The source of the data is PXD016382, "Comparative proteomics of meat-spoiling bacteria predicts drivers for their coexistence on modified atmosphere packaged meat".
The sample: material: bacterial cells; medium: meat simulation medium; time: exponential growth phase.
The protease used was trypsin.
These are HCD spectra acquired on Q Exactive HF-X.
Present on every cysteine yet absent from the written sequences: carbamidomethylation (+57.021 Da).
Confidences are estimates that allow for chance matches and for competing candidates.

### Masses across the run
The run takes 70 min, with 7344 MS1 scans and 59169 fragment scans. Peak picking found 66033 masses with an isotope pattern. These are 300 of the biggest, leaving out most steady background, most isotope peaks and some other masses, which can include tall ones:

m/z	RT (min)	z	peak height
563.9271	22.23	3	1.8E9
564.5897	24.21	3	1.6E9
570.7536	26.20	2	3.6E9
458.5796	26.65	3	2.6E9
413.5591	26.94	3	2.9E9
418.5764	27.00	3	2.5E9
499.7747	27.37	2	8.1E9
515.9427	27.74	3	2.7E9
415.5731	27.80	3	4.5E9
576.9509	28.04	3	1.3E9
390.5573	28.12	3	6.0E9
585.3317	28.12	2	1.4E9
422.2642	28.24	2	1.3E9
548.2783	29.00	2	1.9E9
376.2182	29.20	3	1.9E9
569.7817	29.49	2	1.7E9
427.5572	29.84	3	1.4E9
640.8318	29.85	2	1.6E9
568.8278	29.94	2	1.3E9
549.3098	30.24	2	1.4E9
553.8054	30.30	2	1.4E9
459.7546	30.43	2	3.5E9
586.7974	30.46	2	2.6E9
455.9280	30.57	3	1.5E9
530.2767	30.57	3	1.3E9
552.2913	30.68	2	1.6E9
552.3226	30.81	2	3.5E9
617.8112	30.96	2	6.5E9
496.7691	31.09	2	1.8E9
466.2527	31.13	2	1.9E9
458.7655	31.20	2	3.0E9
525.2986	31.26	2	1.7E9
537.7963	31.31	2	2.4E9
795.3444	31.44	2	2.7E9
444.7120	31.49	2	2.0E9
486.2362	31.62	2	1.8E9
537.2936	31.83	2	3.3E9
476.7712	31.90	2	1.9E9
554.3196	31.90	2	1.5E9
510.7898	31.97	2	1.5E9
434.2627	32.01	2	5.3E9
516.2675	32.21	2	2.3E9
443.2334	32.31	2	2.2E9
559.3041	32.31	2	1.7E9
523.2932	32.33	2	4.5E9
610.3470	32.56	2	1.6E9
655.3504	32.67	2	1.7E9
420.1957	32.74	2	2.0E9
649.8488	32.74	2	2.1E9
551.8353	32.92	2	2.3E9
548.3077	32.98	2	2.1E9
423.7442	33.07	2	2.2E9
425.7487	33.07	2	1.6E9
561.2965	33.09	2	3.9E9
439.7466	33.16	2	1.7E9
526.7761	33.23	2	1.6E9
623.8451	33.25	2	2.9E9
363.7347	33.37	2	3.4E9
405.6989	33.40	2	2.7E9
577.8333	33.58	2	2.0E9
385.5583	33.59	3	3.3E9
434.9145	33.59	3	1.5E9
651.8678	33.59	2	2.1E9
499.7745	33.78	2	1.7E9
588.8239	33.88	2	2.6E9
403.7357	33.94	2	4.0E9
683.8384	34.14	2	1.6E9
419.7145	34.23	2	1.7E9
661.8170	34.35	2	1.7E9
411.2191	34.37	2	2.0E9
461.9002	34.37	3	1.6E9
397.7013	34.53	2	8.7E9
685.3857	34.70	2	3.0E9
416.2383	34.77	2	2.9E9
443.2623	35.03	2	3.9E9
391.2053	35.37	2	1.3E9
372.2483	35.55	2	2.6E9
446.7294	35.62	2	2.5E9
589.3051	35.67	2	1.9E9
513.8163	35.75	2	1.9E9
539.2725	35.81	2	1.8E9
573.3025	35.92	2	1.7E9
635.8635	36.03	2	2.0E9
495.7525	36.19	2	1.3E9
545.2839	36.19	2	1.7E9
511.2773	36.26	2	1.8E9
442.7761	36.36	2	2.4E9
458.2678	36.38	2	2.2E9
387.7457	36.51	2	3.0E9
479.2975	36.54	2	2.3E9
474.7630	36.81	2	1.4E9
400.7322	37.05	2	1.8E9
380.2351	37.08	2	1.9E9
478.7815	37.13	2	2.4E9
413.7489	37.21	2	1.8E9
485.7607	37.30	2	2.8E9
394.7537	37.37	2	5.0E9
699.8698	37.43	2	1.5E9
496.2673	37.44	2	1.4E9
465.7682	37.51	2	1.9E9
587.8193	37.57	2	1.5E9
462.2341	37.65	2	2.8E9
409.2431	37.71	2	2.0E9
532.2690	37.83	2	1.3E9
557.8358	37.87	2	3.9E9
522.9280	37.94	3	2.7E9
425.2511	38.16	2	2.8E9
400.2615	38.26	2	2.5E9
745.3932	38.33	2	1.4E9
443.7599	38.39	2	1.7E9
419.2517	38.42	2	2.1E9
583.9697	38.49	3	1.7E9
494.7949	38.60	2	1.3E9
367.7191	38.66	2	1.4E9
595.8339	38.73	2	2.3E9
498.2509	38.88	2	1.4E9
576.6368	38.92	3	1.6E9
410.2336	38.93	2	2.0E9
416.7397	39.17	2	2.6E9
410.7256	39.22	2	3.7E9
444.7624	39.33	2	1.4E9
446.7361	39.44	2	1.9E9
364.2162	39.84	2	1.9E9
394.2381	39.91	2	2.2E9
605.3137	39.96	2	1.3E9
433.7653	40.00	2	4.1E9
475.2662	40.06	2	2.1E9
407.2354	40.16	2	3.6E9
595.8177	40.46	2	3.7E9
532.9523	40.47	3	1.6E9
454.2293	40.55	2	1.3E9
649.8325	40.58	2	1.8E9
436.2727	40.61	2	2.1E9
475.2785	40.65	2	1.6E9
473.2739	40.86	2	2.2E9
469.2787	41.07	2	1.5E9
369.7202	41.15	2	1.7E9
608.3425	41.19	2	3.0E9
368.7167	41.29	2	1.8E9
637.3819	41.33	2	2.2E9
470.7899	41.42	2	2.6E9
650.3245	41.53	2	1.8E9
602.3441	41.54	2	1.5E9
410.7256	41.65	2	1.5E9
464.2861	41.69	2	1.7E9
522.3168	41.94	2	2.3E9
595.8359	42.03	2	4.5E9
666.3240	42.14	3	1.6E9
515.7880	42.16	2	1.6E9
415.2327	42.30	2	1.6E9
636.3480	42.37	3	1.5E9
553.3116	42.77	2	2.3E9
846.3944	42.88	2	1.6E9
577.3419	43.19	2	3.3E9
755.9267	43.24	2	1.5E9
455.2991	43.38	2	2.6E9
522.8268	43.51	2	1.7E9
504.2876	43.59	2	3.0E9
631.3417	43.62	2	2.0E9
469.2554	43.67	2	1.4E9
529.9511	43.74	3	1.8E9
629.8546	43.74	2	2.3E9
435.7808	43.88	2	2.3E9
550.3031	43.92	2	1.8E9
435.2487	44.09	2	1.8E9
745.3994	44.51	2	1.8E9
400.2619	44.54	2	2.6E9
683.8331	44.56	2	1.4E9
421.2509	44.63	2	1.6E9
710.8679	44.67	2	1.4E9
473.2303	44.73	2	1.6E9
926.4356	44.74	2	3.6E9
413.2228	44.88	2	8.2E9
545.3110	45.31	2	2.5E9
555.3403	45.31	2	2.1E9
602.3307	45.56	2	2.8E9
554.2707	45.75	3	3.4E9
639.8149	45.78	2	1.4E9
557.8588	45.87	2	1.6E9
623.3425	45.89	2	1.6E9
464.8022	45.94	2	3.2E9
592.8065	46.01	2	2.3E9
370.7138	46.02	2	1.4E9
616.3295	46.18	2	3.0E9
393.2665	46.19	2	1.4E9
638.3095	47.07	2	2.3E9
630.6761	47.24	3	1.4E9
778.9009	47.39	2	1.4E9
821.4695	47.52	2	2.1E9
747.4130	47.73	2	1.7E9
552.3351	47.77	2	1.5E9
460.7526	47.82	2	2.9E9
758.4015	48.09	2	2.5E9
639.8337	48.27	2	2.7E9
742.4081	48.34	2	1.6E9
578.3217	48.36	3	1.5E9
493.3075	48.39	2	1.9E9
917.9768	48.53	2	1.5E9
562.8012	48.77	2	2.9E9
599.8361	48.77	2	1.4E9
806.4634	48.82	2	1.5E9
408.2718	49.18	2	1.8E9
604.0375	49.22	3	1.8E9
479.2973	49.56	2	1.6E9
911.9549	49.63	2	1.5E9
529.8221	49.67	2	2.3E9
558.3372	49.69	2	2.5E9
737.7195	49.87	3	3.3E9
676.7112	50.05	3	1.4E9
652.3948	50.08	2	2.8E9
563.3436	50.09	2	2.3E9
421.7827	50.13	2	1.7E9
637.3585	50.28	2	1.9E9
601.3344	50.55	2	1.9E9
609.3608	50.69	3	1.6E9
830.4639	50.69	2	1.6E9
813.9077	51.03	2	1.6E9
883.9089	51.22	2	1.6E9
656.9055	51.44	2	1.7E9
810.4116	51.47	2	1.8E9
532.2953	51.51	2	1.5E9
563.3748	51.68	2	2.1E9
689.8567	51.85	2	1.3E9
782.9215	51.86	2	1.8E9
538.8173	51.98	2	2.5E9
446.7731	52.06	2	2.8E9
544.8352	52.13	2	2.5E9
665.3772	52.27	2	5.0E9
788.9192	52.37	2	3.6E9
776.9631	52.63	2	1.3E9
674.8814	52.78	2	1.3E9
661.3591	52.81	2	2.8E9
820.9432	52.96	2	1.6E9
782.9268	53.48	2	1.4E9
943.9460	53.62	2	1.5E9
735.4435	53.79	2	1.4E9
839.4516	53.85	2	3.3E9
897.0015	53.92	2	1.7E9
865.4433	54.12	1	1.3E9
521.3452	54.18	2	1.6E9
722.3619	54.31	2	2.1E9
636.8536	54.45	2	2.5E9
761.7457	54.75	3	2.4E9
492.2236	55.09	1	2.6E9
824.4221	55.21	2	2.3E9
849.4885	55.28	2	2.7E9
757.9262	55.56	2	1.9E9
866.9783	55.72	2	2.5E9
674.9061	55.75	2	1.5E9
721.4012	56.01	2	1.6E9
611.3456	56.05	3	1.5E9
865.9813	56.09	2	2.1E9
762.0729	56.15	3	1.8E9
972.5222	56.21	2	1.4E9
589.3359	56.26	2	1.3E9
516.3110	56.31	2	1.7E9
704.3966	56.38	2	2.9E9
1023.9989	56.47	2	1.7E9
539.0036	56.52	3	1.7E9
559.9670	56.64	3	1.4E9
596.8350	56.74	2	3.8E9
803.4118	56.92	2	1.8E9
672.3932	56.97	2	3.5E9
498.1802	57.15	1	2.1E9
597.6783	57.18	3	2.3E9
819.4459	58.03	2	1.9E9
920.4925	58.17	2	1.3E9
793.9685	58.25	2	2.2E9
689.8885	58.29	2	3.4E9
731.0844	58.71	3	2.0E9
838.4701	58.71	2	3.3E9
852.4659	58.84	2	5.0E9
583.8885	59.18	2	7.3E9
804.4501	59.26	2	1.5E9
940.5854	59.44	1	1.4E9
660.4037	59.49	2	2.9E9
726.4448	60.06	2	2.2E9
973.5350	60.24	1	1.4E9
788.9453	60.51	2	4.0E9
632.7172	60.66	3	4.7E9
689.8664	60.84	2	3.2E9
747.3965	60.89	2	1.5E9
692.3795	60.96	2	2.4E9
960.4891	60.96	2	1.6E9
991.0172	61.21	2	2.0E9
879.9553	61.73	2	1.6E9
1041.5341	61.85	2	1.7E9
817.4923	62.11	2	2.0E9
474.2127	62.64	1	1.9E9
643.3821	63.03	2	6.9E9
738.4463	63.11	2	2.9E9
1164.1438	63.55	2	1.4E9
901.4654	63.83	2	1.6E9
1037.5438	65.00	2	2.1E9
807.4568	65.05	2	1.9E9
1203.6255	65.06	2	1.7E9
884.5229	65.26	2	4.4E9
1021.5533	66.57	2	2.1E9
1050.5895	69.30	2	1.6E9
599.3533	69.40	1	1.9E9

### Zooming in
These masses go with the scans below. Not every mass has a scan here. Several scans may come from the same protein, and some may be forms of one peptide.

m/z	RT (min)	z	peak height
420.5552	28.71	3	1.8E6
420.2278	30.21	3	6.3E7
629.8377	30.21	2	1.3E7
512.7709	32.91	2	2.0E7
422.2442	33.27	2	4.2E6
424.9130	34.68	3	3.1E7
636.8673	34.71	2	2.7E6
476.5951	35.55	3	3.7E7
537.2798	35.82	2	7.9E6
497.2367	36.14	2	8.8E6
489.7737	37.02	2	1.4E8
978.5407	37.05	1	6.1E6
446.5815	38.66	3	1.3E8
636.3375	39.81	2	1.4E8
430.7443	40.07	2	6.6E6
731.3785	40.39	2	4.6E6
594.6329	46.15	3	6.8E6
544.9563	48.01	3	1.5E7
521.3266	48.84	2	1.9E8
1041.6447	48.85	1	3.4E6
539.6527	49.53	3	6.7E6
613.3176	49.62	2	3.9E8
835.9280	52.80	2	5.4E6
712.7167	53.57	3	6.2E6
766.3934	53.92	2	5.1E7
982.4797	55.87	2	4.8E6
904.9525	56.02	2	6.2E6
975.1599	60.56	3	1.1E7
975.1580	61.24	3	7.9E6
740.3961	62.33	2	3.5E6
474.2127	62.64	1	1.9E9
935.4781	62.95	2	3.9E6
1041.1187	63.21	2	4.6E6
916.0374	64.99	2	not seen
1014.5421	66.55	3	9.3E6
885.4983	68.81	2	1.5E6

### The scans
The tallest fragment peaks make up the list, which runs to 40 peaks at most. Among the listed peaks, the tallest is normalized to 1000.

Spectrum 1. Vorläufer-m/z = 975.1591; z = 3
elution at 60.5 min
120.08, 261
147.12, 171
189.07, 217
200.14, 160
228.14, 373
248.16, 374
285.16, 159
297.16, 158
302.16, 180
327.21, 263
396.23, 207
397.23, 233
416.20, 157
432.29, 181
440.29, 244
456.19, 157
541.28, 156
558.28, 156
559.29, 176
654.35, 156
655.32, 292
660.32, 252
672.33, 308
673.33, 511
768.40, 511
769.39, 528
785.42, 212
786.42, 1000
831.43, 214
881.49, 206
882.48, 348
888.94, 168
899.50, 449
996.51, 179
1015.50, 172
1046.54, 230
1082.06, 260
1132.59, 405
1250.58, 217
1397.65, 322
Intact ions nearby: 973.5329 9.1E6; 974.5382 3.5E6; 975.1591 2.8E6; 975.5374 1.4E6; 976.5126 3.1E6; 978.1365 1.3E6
Likeliest peptide: MGLNGWTATTIDGGLSCQFEHTLAITK at M+1
Confidence in the match: 90%
What each peak is:
- y21++, 1132.59
- y2+, 248.16
- int GGL, 228.14
- imm(F), 120.08
- y20++, 1082.06
- y19++, 1046.54
- b2+, 189.07
- y15++, 831.43
- y4+, 432.29
- b3+, 302.16
- y1+, 147.12
- y16++, 888.94
- int GLN, 285.16
- b5-NH3+, 456.19
- b4+, 416.20
Likely co-fragmented peptide: IVNLLFSSQDEWGNLSK (2+, m/z 975.52): b3+ 327.21, b4+ 440.29, y11+ 1250.58, y12+ 1397.65

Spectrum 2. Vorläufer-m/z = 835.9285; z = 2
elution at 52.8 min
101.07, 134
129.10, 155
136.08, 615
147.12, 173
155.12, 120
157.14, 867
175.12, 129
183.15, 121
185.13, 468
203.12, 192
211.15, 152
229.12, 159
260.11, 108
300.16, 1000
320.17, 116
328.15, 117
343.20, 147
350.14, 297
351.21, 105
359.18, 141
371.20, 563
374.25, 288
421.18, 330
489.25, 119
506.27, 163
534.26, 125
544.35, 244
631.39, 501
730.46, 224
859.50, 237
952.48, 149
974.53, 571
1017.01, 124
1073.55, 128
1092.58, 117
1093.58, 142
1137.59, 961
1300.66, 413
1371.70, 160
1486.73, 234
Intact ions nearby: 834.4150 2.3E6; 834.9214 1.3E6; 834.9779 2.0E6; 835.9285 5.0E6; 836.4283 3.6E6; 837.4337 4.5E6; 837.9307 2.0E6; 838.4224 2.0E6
Likeliest peptide: AIDAYYDEVSGLNLK
Confidence in the match: 99%
What each peak is:
- b3+, 300.16
- y10+, 1137.59
- a2+, 157.14
- imm(Y), 136.08
- y9+, 974.53
- b4+, 371.20
- y6+, 631.39
- b2+, 185.13
- y11+, 1300.66
- int DAY, 350.14
- y3+, 374.25
- y5+, 544.35
- y8+, 859.50
- y13+, 1486.73
- y7+, 730.46
- y1+, 147.12
- y12+, 1371.70
- int ID, 229.12
- y1-H2O+, 129.10
- a4+, 343.20

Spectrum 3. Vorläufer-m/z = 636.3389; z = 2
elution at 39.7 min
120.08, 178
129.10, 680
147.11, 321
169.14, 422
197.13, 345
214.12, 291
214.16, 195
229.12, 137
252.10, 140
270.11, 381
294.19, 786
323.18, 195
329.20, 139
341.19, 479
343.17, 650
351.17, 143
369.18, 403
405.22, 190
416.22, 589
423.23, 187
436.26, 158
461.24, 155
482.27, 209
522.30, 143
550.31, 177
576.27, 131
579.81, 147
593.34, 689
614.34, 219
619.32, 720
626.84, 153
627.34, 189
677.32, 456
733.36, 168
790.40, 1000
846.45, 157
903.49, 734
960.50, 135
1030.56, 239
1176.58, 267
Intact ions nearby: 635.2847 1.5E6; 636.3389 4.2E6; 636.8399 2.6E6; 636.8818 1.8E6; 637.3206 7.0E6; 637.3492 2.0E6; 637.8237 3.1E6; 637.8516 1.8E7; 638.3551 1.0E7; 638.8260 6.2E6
Likeliest peptide: DGPVILTDQGEK
Confidence in the match: 99%
What each peak is:
- y7+, 790.40
- y8+, 903.49
- y1-H2O+, 129.10
- a4+, 341.19
- y6+, 677.32
- b4+, 369.18
- b3+, 270.11
- y1+, 147.11
- b5+, 482.27
- y10++, 550.31
- y4+, 461.24
- b4-H2O+, 351.17
- b3-H2O+, 252.10
- y5+, 576.27

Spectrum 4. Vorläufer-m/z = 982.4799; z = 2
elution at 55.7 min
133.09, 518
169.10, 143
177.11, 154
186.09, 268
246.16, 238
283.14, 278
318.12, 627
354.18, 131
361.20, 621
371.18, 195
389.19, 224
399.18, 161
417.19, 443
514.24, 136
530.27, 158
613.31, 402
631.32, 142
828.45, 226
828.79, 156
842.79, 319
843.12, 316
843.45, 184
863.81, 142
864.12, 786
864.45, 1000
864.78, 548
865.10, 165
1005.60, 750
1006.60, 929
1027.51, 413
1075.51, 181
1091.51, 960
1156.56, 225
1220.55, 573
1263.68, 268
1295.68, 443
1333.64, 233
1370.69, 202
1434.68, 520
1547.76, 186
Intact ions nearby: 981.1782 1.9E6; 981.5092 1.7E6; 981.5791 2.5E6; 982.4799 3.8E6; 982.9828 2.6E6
Likeliest peptide: EGMVITIEPM(+15.99)VNTGDWR
Confidence in the match: 90%
What each peak is:
- y9+, 1091.51
- b3+, 318.12
- y2+, 361.20
- y10+, 1220.55
- y12+, 1434.68
- b4+, 417.19
- y9-CH4SO+, 1027.51
- b6-H2O+, 613.31
- y11+, 1333.64
- y10-CH4SO+, 1156.56
- a4+, 389.19
- y12-CH4SO+, 1370.69
- y13+, 1547.76
- b4-H2O+, 399.18
- b5+, 530.27
- b6+, 631.32

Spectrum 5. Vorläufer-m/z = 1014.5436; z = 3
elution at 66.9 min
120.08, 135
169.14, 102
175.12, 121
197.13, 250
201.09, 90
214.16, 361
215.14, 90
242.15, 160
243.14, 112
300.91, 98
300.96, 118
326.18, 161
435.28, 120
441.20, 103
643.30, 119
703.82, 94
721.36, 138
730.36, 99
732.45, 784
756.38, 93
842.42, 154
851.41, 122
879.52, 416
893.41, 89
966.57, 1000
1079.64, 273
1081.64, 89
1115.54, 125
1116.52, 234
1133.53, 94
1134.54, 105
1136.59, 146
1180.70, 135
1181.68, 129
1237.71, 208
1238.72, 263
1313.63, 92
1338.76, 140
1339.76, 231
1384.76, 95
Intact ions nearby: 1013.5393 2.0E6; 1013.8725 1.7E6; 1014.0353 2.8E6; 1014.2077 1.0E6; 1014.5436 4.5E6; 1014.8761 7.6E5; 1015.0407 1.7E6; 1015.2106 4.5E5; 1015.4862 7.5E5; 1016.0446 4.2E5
Likeliest peptide: no peptide assigned

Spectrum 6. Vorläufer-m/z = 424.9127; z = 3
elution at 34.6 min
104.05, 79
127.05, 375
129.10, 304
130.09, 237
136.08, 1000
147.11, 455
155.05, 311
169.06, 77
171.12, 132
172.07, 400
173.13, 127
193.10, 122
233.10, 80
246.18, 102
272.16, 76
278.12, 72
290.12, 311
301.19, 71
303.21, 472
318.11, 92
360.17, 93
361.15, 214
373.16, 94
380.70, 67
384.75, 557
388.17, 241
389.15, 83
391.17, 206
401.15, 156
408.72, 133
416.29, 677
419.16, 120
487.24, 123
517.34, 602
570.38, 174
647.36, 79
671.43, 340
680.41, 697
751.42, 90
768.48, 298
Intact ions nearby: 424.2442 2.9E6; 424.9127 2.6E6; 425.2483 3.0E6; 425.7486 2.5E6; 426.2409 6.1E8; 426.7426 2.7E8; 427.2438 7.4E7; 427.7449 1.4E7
Likeliest peptide: QGGYVPTIRPGK
Confidence in the match: 90%
What each peak is:
- imm(Y), 136.08
- y7++, 384.75
- y1+, 147.11
- y6+, 671.43
- y1-H2O+, 129.10
- y7+, 768.48
- b4-H2O+, 388.17
- y1-NH3+, 130.09
- y5+, 570.38
- b5-H2O+, 487.24
- b4-NH3+, 389.15
- b2-NH3+, 169.06
- int GGY, 278.12
- y3+, 301.19

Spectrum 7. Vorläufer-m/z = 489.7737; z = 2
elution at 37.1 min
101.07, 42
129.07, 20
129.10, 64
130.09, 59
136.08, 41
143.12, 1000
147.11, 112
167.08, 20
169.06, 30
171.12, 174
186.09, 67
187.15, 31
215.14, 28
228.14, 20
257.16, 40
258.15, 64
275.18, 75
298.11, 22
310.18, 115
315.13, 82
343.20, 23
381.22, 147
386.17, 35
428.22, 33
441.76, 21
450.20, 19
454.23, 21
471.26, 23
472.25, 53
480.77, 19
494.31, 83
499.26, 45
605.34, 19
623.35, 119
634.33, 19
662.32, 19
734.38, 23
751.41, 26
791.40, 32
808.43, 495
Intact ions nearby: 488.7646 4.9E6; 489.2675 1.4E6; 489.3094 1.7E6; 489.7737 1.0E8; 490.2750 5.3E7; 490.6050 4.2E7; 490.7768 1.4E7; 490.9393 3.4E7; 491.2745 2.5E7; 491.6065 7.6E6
Likeliest peptide: GIGQEIAYK
Confidence in the match: 99%
What each peak is:
- a2+, 143.12
- y7+, 808.43
- b2+, 171.12
- y3+, 381.22
- y5+, 623.35
- y2+, 310.18
- y1+, 147.11
- y4+, 494.31
- int GQE, 315.13
- int GQ, 186.09
- y1-H2O+, 129.10
- y1-NH3+, 130.09
- imm(Q), 101.07
- imm(Y), 136.08
- int IGQE, 428.22
- y7-NH3+, 791.40
- y6+, 751.41
- y6-NH3+, 734.38
- b3+, 228.14
- y5-H2O+, 605.34
- p-H2O++, 480.77

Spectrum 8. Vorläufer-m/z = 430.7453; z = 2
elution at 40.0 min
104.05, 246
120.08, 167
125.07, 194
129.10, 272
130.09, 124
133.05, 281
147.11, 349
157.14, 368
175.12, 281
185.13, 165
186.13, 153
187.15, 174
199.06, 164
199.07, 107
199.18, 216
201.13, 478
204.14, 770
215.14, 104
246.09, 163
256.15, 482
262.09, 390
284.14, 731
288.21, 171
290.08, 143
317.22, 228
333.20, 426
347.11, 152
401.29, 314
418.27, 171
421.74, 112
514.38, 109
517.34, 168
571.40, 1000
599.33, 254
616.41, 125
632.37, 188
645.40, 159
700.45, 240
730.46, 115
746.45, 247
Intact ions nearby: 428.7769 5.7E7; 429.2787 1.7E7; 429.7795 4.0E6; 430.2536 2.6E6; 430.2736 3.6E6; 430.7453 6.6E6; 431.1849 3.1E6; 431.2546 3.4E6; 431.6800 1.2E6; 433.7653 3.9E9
Likeliest peptide: CEGLIIR
Confidence in the match: 90%
What each peak is:
- y5+, 571.40
- a2+, 262.09
- y3+, 401.29
- y1+, 175.12
- a1+, 133.05
- y6+, 700.45
- y2+, 288.21
- b3+, 347.11
- b2+, 290.08
- p-H2O++, 421.74
- y4+, 514.38
Likely co-fragmented peptide: MNVVTLGK (2+, m/z 431.25): y1+ 147.11, y2+ 204.14, b2+ 246.09, y3+ 317.22, y4+ 418.27, y5+ 517.34, y6+ 616.41, y7+ 730.46

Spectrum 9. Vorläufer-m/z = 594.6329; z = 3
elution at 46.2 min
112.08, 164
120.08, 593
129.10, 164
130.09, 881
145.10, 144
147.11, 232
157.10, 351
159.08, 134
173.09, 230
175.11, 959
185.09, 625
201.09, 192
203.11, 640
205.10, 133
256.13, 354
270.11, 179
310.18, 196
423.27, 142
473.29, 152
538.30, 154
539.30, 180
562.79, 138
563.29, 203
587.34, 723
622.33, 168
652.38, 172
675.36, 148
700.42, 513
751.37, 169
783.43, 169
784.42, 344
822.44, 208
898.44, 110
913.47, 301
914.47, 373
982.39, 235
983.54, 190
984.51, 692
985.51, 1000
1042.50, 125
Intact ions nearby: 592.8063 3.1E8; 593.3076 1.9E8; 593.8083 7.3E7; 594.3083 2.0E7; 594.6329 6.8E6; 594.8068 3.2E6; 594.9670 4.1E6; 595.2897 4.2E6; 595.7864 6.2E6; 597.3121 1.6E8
Likeliest peptide: M(+15.99)KAEEFDDVINANLR at M+1
Confidence in the match: 75%
Other possibilities: other - 25%
What each peak is:
- y5+, 587.34
- imm(F), 120.08
- y6+, 700.42
- b8+, 982.39
- y4+, 473.29

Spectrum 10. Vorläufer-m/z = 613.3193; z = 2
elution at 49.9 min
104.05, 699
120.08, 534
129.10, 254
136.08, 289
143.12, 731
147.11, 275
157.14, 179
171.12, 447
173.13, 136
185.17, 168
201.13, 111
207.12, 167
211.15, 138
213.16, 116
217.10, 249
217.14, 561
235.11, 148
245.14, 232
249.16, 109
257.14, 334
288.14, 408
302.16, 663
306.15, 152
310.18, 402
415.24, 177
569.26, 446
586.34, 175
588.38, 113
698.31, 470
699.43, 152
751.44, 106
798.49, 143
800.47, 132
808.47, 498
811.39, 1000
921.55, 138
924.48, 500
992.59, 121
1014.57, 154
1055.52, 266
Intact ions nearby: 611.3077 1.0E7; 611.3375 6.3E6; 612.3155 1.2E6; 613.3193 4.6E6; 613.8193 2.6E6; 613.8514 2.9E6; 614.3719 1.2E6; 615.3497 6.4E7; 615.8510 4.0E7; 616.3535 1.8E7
Likeliest peptide: GIMILEGSDYK
Confidence in the match: 99%
What each peak is:
- y7+, 811.39
- a2+, 143.12
- imm(M), 104.05
- b3+, 302.16
- int IM-CO, 217.14
- y8+, 924.48
- y6+, 698.31
- b2+, 171.12
- y5+, 569.26
- y2+, 310.18
- imm(Y), 136.08
- y1+, 147.11
- y9+, 1055.52
- y1-H2O+, 129.10
- int IM, 245.14
- b4+, 415.24
Likely co-fragmented peptide: FSAIGYGIVATK (2+, m/z 613.85): b2+ 235.11, b3+ 306.15, y6+ 588.38, y7+ 751.44, y8+ 808.47, y9+ 921.55, y10+ 992.59

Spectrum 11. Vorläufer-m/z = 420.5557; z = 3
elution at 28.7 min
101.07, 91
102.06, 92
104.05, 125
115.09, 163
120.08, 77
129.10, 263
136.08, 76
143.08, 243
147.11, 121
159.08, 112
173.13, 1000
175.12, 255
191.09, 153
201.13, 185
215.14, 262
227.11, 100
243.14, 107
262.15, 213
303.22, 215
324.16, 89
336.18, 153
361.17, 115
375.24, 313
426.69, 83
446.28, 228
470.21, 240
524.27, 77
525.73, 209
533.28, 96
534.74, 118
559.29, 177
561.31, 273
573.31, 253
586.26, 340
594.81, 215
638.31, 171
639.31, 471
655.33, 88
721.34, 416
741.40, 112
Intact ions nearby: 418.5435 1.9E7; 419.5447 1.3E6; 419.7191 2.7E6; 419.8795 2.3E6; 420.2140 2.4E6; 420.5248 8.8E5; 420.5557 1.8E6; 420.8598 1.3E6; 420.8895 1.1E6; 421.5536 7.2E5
Likeliest peptide: AADRGDLN(+0.98)AISR
Confidence in the match: 99%
What each peak is:
- b6+, 586.26
- y3+, 375.24
- y5+, 561.31
- y1+, 175.12
- b2+, 143.08
- y4+, 446.28
- y11++, 594.81
- y2+, 262.15
- y10++, 559.29
- a2+, 115.09

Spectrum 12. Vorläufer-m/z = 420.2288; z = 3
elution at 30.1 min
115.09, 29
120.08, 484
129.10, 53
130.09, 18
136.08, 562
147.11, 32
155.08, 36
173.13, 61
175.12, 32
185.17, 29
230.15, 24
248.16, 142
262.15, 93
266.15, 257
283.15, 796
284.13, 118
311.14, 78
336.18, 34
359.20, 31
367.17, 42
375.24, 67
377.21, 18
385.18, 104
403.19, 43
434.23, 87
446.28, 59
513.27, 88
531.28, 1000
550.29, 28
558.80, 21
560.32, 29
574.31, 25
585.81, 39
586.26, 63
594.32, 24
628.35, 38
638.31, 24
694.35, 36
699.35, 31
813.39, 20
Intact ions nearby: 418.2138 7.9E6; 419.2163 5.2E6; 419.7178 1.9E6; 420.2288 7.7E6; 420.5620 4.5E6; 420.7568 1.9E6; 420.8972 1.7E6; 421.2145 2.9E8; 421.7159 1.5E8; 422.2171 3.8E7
Compared with scan 11, the neutral mass is about 0.98 Da lighter. Recurring here: that scan's b6+, y1+, y2+, y3+ and y4+. Shifted by that mass, divided by the ion's charge: that scan's y5+ to 560.32, y10++ to 558.80, y11++ to 594.32.
Likeliest peptide: AADRGDLNAISR
Confidence in the match: 90%
What each peak is:
- y2+, 262.15
- y3+, 375.24
- b6+, 586.26
- y4+, 446.28
- y11-NH3++, 585.81
- y1+, 175.12
- b7+, 699.35
- a2+, 115.09
- y5+, 560.32
- y10-NH3++, 550.29
- y11++, 594.32
- y10++, 558.80
- b8+, 813.39
Likely co-fragmented peptide: FYPGETK (2+, m/z 421.21): y1+ 147.11, y2+ 248.16, b2+ 311.14, y3+ 377.21, y4+ 434.23, y5+ 531.28, y6+ 694.35

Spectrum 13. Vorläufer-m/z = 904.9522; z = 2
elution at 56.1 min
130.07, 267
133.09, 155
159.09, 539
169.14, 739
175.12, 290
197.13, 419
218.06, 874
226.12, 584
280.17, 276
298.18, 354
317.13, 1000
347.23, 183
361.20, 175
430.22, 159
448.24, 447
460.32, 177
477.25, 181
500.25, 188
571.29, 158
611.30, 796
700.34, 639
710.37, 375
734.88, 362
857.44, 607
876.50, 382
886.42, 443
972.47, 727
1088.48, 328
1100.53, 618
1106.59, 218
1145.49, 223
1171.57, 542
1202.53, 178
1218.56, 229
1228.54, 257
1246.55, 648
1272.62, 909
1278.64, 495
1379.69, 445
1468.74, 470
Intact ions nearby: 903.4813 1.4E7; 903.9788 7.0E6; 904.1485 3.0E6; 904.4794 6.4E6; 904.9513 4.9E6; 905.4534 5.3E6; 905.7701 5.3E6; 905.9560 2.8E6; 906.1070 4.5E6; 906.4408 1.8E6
Likeliest peptide: GCVLTGDTEGPFDLSIK
Confidence in the match: 99%
What each peak is:
- b3+, 317.13
- b2+, 218.06
- y12+, 1278.64
- y13+, 1379.69
- y8+, 876.50
- y10+, 1106.59
- y3+, 347.23
- y4+, 460.32
- b4+, 430.22
Likely co-fragmented peptide: IRDDAEWSNGTPVTAQDFVYSWR (3+, m/z 905.11): y1+ 175.12, y2+ 361.20, y3+ 448.24, b4+ 500.25, b5+ 571.29, y4+ 611.30, b6+ 700.34, y5+ 710.37, y6+ 857.44, b7+ 886.42, y7+ 972.47, y8+ 1100.53, y9+ 1171.57, y10+ 1272.62, y12+ 1468.74

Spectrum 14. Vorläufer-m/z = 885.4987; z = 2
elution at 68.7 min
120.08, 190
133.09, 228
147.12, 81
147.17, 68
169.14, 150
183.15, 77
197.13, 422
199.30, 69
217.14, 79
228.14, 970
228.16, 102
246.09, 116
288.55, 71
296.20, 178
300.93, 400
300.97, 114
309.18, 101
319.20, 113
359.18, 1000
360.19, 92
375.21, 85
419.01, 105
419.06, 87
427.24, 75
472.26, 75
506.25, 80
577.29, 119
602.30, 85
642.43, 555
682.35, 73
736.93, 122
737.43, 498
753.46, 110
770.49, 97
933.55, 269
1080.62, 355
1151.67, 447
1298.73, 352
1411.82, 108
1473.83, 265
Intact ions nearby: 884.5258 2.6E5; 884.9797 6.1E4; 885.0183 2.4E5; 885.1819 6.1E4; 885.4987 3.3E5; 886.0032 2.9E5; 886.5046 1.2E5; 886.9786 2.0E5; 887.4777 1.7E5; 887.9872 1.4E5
Likeliest peptide: INMLFAFYQPLLTAK
Confidence in the match: 99%
What each peak is:
- b3+, 359.18
- b2+, 228.14
- y6+, 642.43
- y10+, 1151.67
- y9+, 1080.62
- y11+, 1298.73
- y8+, 933.55
- imm(F), 120.08
- int NM, 246.09
- y3+, 319.20
- y7-NH3+, 753.46
- y12+, 1411.82
- y7+, 770.49
- b5-NH3+, 602.30
- y1+, 147.12
- int NMLF, 506.25
- b4+, 472.26

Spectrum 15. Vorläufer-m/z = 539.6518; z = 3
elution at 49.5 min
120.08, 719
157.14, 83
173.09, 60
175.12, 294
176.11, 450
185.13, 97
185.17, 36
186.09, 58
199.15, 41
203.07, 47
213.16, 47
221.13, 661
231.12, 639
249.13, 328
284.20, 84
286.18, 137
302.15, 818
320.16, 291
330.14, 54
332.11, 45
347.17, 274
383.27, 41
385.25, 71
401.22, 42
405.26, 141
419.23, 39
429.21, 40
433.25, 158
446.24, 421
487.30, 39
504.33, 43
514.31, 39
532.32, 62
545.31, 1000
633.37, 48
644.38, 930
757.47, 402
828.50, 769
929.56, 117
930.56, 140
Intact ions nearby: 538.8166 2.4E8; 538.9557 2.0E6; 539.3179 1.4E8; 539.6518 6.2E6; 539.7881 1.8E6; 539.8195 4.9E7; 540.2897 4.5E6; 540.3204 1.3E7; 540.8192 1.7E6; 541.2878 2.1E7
Likeliest peptide: IGAHIPIPGVDASQLK at M+1
Confidence in the match: 30%
Other possibilities: other - 70%
What each peak is: no ion series assigned

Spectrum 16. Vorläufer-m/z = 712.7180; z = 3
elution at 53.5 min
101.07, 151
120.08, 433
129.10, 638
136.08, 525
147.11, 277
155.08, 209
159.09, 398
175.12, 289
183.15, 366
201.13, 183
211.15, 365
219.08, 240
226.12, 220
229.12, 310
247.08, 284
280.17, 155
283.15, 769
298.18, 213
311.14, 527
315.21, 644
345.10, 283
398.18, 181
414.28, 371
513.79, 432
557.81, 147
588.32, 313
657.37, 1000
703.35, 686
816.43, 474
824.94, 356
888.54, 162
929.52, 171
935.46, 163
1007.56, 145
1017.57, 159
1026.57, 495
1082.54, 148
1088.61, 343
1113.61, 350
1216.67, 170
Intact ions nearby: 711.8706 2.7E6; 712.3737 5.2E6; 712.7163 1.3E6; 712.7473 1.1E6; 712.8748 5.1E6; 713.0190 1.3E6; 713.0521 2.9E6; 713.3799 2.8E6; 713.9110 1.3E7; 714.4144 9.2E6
Likeliest peptide: DMIKPGVTTWEIDKFVEK
Confidence in the match: 60%
Other possibilities: other - 40%
What each peak is:
- y14-NH3++, 816.43
- imm(F), 120.08
- imm(W), 159.09
- y14++, 824.94
- y9-H2O++, 588.32
- b2+, 247.08
- y1+, 147.11
- a2+, 219.08
- y8+, 1007.56

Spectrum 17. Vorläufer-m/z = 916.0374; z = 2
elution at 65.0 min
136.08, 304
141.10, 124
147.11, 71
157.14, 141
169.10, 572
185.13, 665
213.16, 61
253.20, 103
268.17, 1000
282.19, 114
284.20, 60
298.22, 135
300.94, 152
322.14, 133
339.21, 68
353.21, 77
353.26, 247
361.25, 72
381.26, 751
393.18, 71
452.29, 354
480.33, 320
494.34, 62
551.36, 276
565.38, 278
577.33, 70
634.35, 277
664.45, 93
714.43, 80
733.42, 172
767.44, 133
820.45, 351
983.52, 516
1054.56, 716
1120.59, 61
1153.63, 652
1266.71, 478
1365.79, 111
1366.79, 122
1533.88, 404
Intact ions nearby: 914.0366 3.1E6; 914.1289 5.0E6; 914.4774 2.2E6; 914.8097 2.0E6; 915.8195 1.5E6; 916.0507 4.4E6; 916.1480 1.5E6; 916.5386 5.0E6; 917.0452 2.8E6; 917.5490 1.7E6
Likeliest peptide: IAIPAVIVAYSVGTDTIK
Confidence in the match: 90%
What each peak is:
- int PAV, 268.17
- int IPAV, 381.26
- y10+, 1054.56
- b2+, 185.13
- y11+, 1153.63
- int PA, 169.10
- y9+, 983.52
- y12+, 1266.71
- y15+, 1533.88
- y8+, 820.45
- int PAVIV, 480.33
- imm(Y), 136.08
- b6+, 565.38
- y6+, 634.35
- int PAVIVA, 551.36
- y7+, 733.42
- a2+, 157.14
- b3+, 298.22
- y15++, 767.44
- int AYS, 322.14
- int PA-CO, 141.10
- y13+ M+1, 1366.79
- int AIP, 282.19
- y13+, 1365.79
- y3+, 361.25
- y1+, 147.11
- y5+, 577.33
- int VI, 213.16
- int AVI, 284.20

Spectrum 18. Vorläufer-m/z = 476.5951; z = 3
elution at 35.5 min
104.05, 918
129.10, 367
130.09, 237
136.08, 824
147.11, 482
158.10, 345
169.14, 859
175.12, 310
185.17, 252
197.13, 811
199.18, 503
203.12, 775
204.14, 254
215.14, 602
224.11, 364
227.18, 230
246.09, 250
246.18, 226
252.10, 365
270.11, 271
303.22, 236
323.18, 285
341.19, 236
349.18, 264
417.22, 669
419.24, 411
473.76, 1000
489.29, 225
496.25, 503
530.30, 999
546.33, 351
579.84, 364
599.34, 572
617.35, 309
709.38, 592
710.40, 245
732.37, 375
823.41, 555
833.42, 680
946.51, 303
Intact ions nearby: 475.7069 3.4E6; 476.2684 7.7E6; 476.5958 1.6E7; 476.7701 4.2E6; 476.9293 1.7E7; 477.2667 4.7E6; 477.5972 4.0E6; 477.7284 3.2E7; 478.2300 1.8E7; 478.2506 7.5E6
Against scan 3, the neutral mass is about 156.10 Da heavier. Recurring here: scan 3's b3+. Shifted by that mass: scan 3's y1+ to 303.22 (y2+ here), y4+ to 617.35 (y5+ here), y5+ to 732.37 (y6+ here), y6+ to 833.42 (y7+ here), y7+ to 946.51 (y8+ here).
Likeliest peptide: DGPVILTDQGEKR
Confidence in the match: 99%
What each peak is:
- y8++, 473.76
- y9++, 530.30
- y7+, 833.42
- y7++, 417.22
- y11+++, 419.24
- y6+, 732.37
- b3-H2O+, 252.10
- y10++, 579.84
- y1+, 175.12
- y5+, 617.35
- y8+, 946.51
- b3+, 270.11
- y2+, 303.22
- y4+, 489.29

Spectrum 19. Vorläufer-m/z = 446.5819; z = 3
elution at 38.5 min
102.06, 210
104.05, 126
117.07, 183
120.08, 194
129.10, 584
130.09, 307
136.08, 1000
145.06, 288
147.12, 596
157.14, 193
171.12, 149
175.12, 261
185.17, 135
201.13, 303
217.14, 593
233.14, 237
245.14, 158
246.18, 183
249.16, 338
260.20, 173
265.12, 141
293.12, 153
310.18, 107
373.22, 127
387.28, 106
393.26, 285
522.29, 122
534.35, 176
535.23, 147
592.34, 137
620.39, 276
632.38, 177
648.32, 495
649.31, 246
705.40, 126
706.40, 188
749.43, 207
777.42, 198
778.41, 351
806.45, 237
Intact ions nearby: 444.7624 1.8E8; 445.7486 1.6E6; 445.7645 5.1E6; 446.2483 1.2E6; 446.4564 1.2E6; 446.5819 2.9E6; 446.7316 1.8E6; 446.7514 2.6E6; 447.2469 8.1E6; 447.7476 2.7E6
Likeliest peptide: LYEVTHTALYK
Confidence in the match: 60%
Other possibilities: other - 40%
What each peak is:
- imm(Y), 136.08
- y1+, 147.12
- a2+, 249.16
- y1-NH3+, 130.09
- y9-H2O++, 522.29

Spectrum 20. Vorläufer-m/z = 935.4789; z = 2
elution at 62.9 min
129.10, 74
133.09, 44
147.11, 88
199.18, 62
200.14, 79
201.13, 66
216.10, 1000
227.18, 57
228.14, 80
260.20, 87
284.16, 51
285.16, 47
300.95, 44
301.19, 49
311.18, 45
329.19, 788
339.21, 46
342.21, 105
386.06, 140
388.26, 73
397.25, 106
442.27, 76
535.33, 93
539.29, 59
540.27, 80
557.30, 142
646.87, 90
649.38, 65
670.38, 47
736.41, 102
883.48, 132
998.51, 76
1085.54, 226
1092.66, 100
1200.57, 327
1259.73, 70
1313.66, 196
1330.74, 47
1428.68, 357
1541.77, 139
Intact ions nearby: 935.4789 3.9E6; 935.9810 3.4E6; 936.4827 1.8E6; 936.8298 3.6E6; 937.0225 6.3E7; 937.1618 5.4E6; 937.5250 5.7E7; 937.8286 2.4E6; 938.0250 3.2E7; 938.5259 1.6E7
Likeliest peptide: TNLLDLDSDFSNFQLK
Confidence in the match: 99%
What each peak is:
- b2+, 216.10
- b3+, 329.19
- y12+, 1428.68
- y10+, 1200.57
- y9+, 1085.54
- y11+, 1313.66
- b5+, 557.30
- y13+, 1541.77
- y7+, 883.48
- int LLD, 342.21
- y6+, 736.41
- y4+, 535.33
- y1+, 147.11
- y2+, 260.20
- int NL, 228.14
- b5-NH3+, 540.27
- int NL-CO, 200.14
- y8+, 998.51
- b4+, 442.27
- y1-H2O+, 129.10
- y3+, 388.26
- y5+, 649.38
- int LL-CO, 199.18
- b5-H2O+, 539.29
- int LL, 227.18
- a3+, 301.19
- b6+, 670.38
- b3-H2O+, 311.18

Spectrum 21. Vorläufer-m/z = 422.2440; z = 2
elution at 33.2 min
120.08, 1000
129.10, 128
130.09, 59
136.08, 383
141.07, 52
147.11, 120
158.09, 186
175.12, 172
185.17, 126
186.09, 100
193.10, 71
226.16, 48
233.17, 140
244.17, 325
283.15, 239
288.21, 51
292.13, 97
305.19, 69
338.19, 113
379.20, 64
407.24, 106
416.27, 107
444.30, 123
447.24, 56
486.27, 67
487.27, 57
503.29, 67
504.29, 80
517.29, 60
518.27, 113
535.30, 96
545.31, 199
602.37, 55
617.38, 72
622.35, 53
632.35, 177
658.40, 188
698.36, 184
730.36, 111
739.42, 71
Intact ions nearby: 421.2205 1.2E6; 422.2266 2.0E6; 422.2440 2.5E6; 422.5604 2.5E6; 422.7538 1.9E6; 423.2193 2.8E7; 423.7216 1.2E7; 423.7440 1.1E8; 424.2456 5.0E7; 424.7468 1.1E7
Likeliest peptide: NALELQR
Confidence in the match: 98%
What each peak is:
- y4+, 545.31
- y5+, 658.40
- a2+, 158.09
- y1+, 175.12
- y3+, 416.27
- b2+, 186.09

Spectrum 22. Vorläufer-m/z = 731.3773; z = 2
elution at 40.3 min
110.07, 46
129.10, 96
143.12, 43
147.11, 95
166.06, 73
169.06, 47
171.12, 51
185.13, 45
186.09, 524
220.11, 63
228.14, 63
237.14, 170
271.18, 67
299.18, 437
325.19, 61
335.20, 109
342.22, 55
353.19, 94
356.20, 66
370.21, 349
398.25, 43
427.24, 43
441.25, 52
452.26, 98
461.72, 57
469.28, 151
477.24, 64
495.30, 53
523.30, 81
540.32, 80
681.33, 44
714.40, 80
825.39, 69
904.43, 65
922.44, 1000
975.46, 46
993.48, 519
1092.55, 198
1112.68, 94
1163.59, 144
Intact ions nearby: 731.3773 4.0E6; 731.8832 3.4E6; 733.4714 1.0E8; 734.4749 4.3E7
Likeliest peptide: ANIAVAPGSGFGSEGK
Confidence in the match: 90%
What each peak is:
- y10+, 922.44
- b2+, 186.09
- y11+, 993.48
- b3+, 299.18
- b4+, 370.21
- y12+, 1092.55
- b5+, 469.28
- y13+, 1163.59
- b5-NH3+, 452.26
- y1-H2O+, 129.10
- y1+, 147.11
- b4-NH3+, 353.19
- b6-NH3+, 523.30
- b6+, 540.32
- y9+, 825.39
- a3+, 271.18
- y10-H2O+, 904.43
- y5+, 477.24
- int NI, 228.14
- int VAPG, 325.19
- y10++, 461.72
- a4+, 342.22
- int AV, 171.12
- b2-NH3+, 169.06
- y11-H2O+, 975.46
- int IA, 185.13
- y7+, 681.33
- int AV-CO, 143.12
- int NIAV, 398.25

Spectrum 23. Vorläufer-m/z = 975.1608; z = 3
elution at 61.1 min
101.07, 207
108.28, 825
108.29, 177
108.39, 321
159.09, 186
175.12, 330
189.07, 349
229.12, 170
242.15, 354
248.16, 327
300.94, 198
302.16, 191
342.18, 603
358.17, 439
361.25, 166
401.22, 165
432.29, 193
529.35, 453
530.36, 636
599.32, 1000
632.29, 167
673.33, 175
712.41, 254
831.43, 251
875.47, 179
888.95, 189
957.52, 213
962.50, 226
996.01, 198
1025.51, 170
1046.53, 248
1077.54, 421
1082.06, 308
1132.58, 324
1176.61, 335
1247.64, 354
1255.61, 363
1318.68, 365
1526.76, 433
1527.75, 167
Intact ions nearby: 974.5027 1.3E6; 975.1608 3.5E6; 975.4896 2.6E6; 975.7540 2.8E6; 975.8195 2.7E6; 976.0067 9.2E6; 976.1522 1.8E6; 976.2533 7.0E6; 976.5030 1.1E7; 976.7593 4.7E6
Likeliest peptide: MGLNGWTATTIDGGLSCQFEHTLAITK at M+1
Confidence in the match: 90%
What each peak is:
- int GLNG, 342.18
- b2+, 189.07
- y2+, 248.16
- y21++, 1132.58
- y20++, 1082.06
- y15++, 831.43
- y19++, 1046.53
- imm(Q), 101.07
- y18++, 996.01
- y4+, 432.29
- b3+, 302.16
- y16++, 888.95
- imm(W), 159.09
- y3+, 361.25

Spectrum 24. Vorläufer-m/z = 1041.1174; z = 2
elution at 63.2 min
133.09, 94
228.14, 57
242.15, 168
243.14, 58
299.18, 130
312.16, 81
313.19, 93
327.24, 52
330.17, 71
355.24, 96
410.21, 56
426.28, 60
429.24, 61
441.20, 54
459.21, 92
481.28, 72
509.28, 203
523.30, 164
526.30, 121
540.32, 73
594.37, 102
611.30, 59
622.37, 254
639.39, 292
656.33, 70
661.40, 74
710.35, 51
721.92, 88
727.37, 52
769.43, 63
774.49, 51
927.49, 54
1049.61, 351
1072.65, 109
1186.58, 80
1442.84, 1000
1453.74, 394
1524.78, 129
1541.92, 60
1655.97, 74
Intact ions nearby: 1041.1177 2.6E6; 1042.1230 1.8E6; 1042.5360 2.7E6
Likeliest peptide: AGIIANVPSSVGQLLTTQLAK
Confidence in the match: 90%
What each peak is:
- y14+, 1442.84
- b7+, 639.39
- b7-NH3+, 622.37
- b3+, 242.15
- b6-NH3+, 523.30
- int IAN, 299.18
- y10+, 1072.65
- b4+, 355.24
- int QLA, 313.19
- y14++, 721.92
- y6+, 661.40
- y16+, 1655.97
- b6+, 540.32
- y15+, 1541.92
- b5+, 426.28
- a4+, 327.24
- y7+, 774.49

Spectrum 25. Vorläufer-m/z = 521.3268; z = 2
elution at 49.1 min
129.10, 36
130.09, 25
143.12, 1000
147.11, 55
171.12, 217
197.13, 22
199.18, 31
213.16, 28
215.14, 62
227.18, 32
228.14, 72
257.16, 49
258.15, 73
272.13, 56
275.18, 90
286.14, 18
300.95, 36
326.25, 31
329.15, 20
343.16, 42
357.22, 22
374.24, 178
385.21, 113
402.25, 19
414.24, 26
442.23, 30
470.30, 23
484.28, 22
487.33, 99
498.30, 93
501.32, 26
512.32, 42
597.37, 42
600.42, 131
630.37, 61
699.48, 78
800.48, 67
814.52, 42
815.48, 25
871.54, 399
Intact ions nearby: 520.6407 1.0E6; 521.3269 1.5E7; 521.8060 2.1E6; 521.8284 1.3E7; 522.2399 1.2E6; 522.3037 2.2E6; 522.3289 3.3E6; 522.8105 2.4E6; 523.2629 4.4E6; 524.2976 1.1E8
Likeliest peptide: GIGDVLIVQK
Confidence in the match: 99%
What each peak is:
- a2+, 143.12
- y8+, 871.54
- b2+, 171.12
- y3+, 374.24
- y5+, 600.42
- int IGDV, 385.21
- y4+, 487.33
- y2+, 275.18
- y6+, 699.48
- y2-NH3+, 258.15
- b3+, 228.14
- int GDV, 272.13
- y1+, 147.11
- y2-H2O+, 257.16
- b4+, 343.16
- p-H2O++, 512.32
- y7+, 814.52
- y1-H2O+, 129.10
- int LI, 227.18
- int LI-CO, 199.18
- int VLI, 326.25
- b5+, 442.23
- int VL, 213.16
- a5+, 414.24
- y1-NH3+, 130.09
- y4-NH3+, 470.30
- y3-NH3+, 357.22
- int IGD, 286.14

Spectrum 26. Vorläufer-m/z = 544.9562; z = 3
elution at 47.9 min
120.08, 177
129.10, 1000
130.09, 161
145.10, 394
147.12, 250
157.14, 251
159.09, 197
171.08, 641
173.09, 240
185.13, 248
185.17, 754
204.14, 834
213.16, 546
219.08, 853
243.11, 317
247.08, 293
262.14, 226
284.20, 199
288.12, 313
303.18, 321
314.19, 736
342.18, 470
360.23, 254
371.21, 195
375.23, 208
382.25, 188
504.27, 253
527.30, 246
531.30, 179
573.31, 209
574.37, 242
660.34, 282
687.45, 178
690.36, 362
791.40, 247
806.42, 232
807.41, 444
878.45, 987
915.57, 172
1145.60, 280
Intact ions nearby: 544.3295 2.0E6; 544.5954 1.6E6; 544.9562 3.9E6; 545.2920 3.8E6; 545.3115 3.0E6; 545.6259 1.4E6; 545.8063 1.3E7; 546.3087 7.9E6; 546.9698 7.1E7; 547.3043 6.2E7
Likeliest peptide: DMIKPGVTTWEIDK
Confidence in the match: 99%
What each peak is:
- y1-H2O+, 129.10
- a2+, 219.08
- y5+, 690.36
- b2+, 247.08
- y10+, 1145.60
- y4+, 504.27
- y1+, 147.12
- y6+, 791.40
- y2+, 262.14
- y10++, 573.31
- y3+, 375.23
- imm(W), 159.09
- b7++, 371.21
- int KPGV, 382.25
- y1-NH3+, 130.09
Likely co-fragmented peptide: VLAFEIDQR (2+, m/z 545.81): b2+ 213.16, b3+ 284.20, y4+ 531.30, y5+ 660.34, y6+ 807.41, y7+ 878.45

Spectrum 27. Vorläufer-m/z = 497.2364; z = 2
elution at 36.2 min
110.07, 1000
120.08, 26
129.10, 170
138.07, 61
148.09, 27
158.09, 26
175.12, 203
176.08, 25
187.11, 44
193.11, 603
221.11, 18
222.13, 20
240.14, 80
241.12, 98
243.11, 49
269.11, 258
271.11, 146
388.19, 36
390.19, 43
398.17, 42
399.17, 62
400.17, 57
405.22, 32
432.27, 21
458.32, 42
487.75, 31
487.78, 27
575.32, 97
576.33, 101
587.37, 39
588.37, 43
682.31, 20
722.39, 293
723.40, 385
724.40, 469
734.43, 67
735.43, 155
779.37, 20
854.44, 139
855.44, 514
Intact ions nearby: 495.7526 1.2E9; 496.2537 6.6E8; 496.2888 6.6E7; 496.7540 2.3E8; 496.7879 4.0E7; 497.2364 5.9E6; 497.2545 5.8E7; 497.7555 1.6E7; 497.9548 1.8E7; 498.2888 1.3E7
Likeliest peptide: (+42.01)-MPQEYQR
Confidence in the match: 85%
Other possibilities: other - 15%
What each peak is:
- y1+, 175.12
- b2+, 271.11
- b3+, 399.17
- y1-NH3+, 158.09

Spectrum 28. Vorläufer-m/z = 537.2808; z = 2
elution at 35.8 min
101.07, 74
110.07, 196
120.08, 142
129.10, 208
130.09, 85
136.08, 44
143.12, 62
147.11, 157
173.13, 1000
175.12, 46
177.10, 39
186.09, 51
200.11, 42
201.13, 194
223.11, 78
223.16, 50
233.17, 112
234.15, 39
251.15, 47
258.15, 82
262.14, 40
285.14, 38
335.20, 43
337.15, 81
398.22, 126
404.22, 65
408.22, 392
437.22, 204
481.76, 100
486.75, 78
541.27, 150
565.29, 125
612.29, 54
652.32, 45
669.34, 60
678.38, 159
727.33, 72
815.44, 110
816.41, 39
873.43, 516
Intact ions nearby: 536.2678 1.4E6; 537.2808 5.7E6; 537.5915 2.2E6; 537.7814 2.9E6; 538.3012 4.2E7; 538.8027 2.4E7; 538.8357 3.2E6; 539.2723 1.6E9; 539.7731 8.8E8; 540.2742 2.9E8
Likeliest peptide: TVGFQHAADK
Confidence in the match: 99%
What each peak is:
- a2+, 173.13
- y8+, 873.43
- y1-H2O+, 129.10
- y8++, 437.22
- imm(H), 110.07
- b2+, 201.13
- y1+, 147.11
- imm(F), 120.08
- y1-NH3+, 130.09
- b3+, 258.15
- y9++, 486.75
- imm(Q), 101.07
- y4+, 404.22
- y6+, 669.34
- y2+, 262.14
- y7+, 816.41

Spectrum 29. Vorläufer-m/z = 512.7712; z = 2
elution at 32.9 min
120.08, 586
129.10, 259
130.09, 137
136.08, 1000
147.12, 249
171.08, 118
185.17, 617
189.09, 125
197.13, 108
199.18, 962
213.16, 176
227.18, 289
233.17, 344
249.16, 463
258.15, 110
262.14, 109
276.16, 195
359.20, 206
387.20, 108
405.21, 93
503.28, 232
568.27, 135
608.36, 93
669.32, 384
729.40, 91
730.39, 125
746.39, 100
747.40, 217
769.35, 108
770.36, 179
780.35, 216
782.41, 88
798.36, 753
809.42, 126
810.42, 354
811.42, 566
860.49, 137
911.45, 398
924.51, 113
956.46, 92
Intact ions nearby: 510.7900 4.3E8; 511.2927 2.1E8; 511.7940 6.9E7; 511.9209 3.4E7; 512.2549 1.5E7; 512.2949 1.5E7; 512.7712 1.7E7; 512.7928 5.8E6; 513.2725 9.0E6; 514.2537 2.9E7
Likeliest peptide: ILETYEEK
Confidence in the match: 99%
What each peak is:
- imm(Y), 136.08
- a2+, 199.18
- y6+, 798.36
- y7+, 911.45
- y5+, 669.32
- b2+, 227.18
- y1-H2O+, 129.10
- y1+, 147.12
- y6-H2O+, 780.35
- y2+, 276.16
- y1-NH3+, 130.09
- y4+, 568.27
- y2-H2O+, 258.15
- y3-H2O+, 387.20
- y3+, 405.21

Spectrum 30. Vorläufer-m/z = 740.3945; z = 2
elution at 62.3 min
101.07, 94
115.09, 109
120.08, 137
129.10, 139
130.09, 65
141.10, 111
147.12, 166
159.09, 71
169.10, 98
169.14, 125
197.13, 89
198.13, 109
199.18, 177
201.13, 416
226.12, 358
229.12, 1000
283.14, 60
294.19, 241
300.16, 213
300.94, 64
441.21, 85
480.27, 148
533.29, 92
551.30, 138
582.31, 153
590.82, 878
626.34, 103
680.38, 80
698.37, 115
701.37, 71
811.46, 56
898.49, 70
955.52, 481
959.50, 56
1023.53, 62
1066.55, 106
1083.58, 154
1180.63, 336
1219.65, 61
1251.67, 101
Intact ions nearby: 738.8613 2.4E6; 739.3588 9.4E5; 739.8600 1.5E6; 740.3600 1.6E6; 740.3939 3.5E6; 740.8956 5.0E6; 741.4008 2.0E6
Likeliest peptide: VEAPQGSLFAWFK
Confidence in the match: 99%
What each peak is:
- b2+, 229.12
- y10++, 590.82
- y8+, 955.52
- a2+, 201.13
- int PQ, 226.12
- y10+, 1180.63
- y2+, 294.19
- b3+, 300.16
- y1+, 147.12
- y9+, 1083.58
- y10-NH3++, 582.31
- y3+, 480.27
- y1-H2O+, 129.10
- y4+, 551.30
- imm(F), 120.08
- y5+, 698.37
- int AP-CO, 141.10
- int PQ-CO, 198.13
- y9-NH3+, 1066.55
- y11++, 626.34
- y11+, 1251.67
- int AP, 169.10
- imm(Q), 101.07
- y4-H2O+, 533.29
- imm(W), 159.09
- y7+, 898.49
- y1-NH3+, 130.09
- int PQG, 283.14
- y6+, 811.46

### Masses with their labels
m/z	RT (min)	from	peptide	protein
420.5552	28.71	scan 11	AADRGDLN(+0.98)AISR	levF
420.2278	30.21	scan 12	AADRGDLNAISR	levF
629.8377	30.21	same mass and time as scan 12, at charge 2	AADRGDLNAISR	levF
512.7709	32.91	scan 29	ILETYEEK	ylxM
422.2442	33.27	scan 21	NALELQR	Phage tail protein (A0A1D2L715)
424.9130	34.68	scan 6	QGGYVPTIRPGK	secY
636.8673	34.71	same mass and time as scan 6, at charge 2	QGGYVPTIRPGK	secY
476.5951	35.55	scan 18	DGPVILTDQGEKR	mapA
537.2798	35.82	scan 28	TVGFQHAADK	levF
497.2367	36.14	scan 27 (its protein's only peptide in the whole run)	(+42.01)-MPQEYQR	Universal stress protein (A0AAW9K0Q5) (rests on one peptide)
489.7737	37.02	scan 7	GIGQEIAYK	fabG
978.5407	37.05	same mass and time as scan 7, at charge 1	GIGQEIAYK	fabG
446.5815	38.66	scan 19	LYEVTHTALYK (uncertain)	mapA, if the peptide is right
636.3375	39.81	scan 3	DGPVILTDQGEK	mapA
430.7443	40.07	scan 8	CEGLIIR	recO
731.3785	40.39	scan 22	ANIAVAPGSGFGSEGK	mtnE
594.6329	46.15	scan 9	M(+15.99)KAEEFDDVINANLR at M+1 (uncertain)	fabG, if the peptide is right
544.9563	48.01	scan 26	DMIKPGVTTWEIDK	mapA
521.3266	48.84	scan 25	GIGDVLIVQK	DUF4479 domain-containing protein (A0A1D2LFM6)
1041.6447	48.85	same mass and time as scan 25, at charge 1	GIGDVLIVQK	DUF4479 domain-containing protein (A0A1D2LFM6)
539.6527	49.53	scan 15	IGAHIPIPGVDASQLK at M+1 (only a guess)	secY, if the peptide is right
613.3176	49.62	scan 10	GIMILEGSDYK	DUF4479 domain-containing protein (A0A1D2LFM6)
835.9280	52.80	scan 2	AIDAYYDEVSGLNLK	recO
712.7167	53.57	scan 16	DMIKPGVTTWEIDKFVEK (uncertain)	mapA, if the peptide is right
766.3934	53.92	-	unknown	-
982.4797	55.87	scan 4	EGMVITIEPM(+15.99)VNTGDWR	mapA
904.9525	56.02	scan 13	GCVLTGDTEGPFDLSIK	recO
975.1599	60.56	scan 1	MGLNGWTATTIDGGLSCQFEHTLAITK at M+1	map
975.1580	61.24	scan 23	MGLNGWTATTIDGGLSCQFEHTLAITK at M+1	map
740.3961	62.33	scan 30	VEAPQGSLFAWFK	mtnE
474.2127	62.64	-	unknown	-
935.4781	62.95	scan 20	TNLLDLDSDFSNFQLK	Phage tail protein (A0A1D2L715)
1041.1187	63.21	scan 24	AGIIANVPSSVGQLLTTQLAK	secY
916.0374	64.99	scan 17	IAIPAVIVAYSVGTDTIK	levF
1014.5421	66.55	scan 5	unknown	-
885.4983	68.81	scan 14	INMLFAFYQPLLTAK	ylxM

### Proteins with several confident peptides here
- Scans 2, 8 and 13: 3 peptides of DNA repair protein RecO (recO, A0A1D2LHL8). These scans cover residues 4-10, 150-166 and 220-234 of its 257 residues.
- Scans 3, 4, 18 and 26: 4 peptides of Methionine aminopeptidase (mapA, A0A2X0QEF2). These scans cover residues 32-45, 197-213 and 243-255 of its 255 residues. Scans 16 and 19 may belong here too.
- Scans 6 and 24: 2 peptides of Protein translocase subunit SecY (secY, A0A1D2JVC3). These scans cover residues 184-204 and 344-355 of its 431 residues. Scan 15 may belong here too.
- Scans 10 and 25: 2 peptides of DUF4479 domain-containing protein (CNY62_10185, A0A1D2LFM6). These scans cover residues 11-20 and 187-197 of its 206 residues.
- Scans 11, 12, 17 and 28: 3 peptides of PTS mannose/fructose/sorbose transporter subunit IIC (levF, A0A1D2KXC6). These scans cover residues 117-138 and 151-168 of its 271 residues.
- Scans 14 and 29: 2 peptides of UPF0122 protein BTBSAS_80082 (ylxM, A0A1D2K7J0). These scans cover residues 8-22 and 61-68 of its 112 residues.
- Scans 20 and 21: 2 peptides of Phage tail protein (CNY62_01465, A0A1D2L715). These scans cover residues 83-89 and 219-234 of its 255 residues.
- Scans 22 and 30: 2 peptides of Aspartate aminotransferase (mtnE, A0A1D2LZ78). These scans cover residues 318-330 and 348-363 of its 390 residues.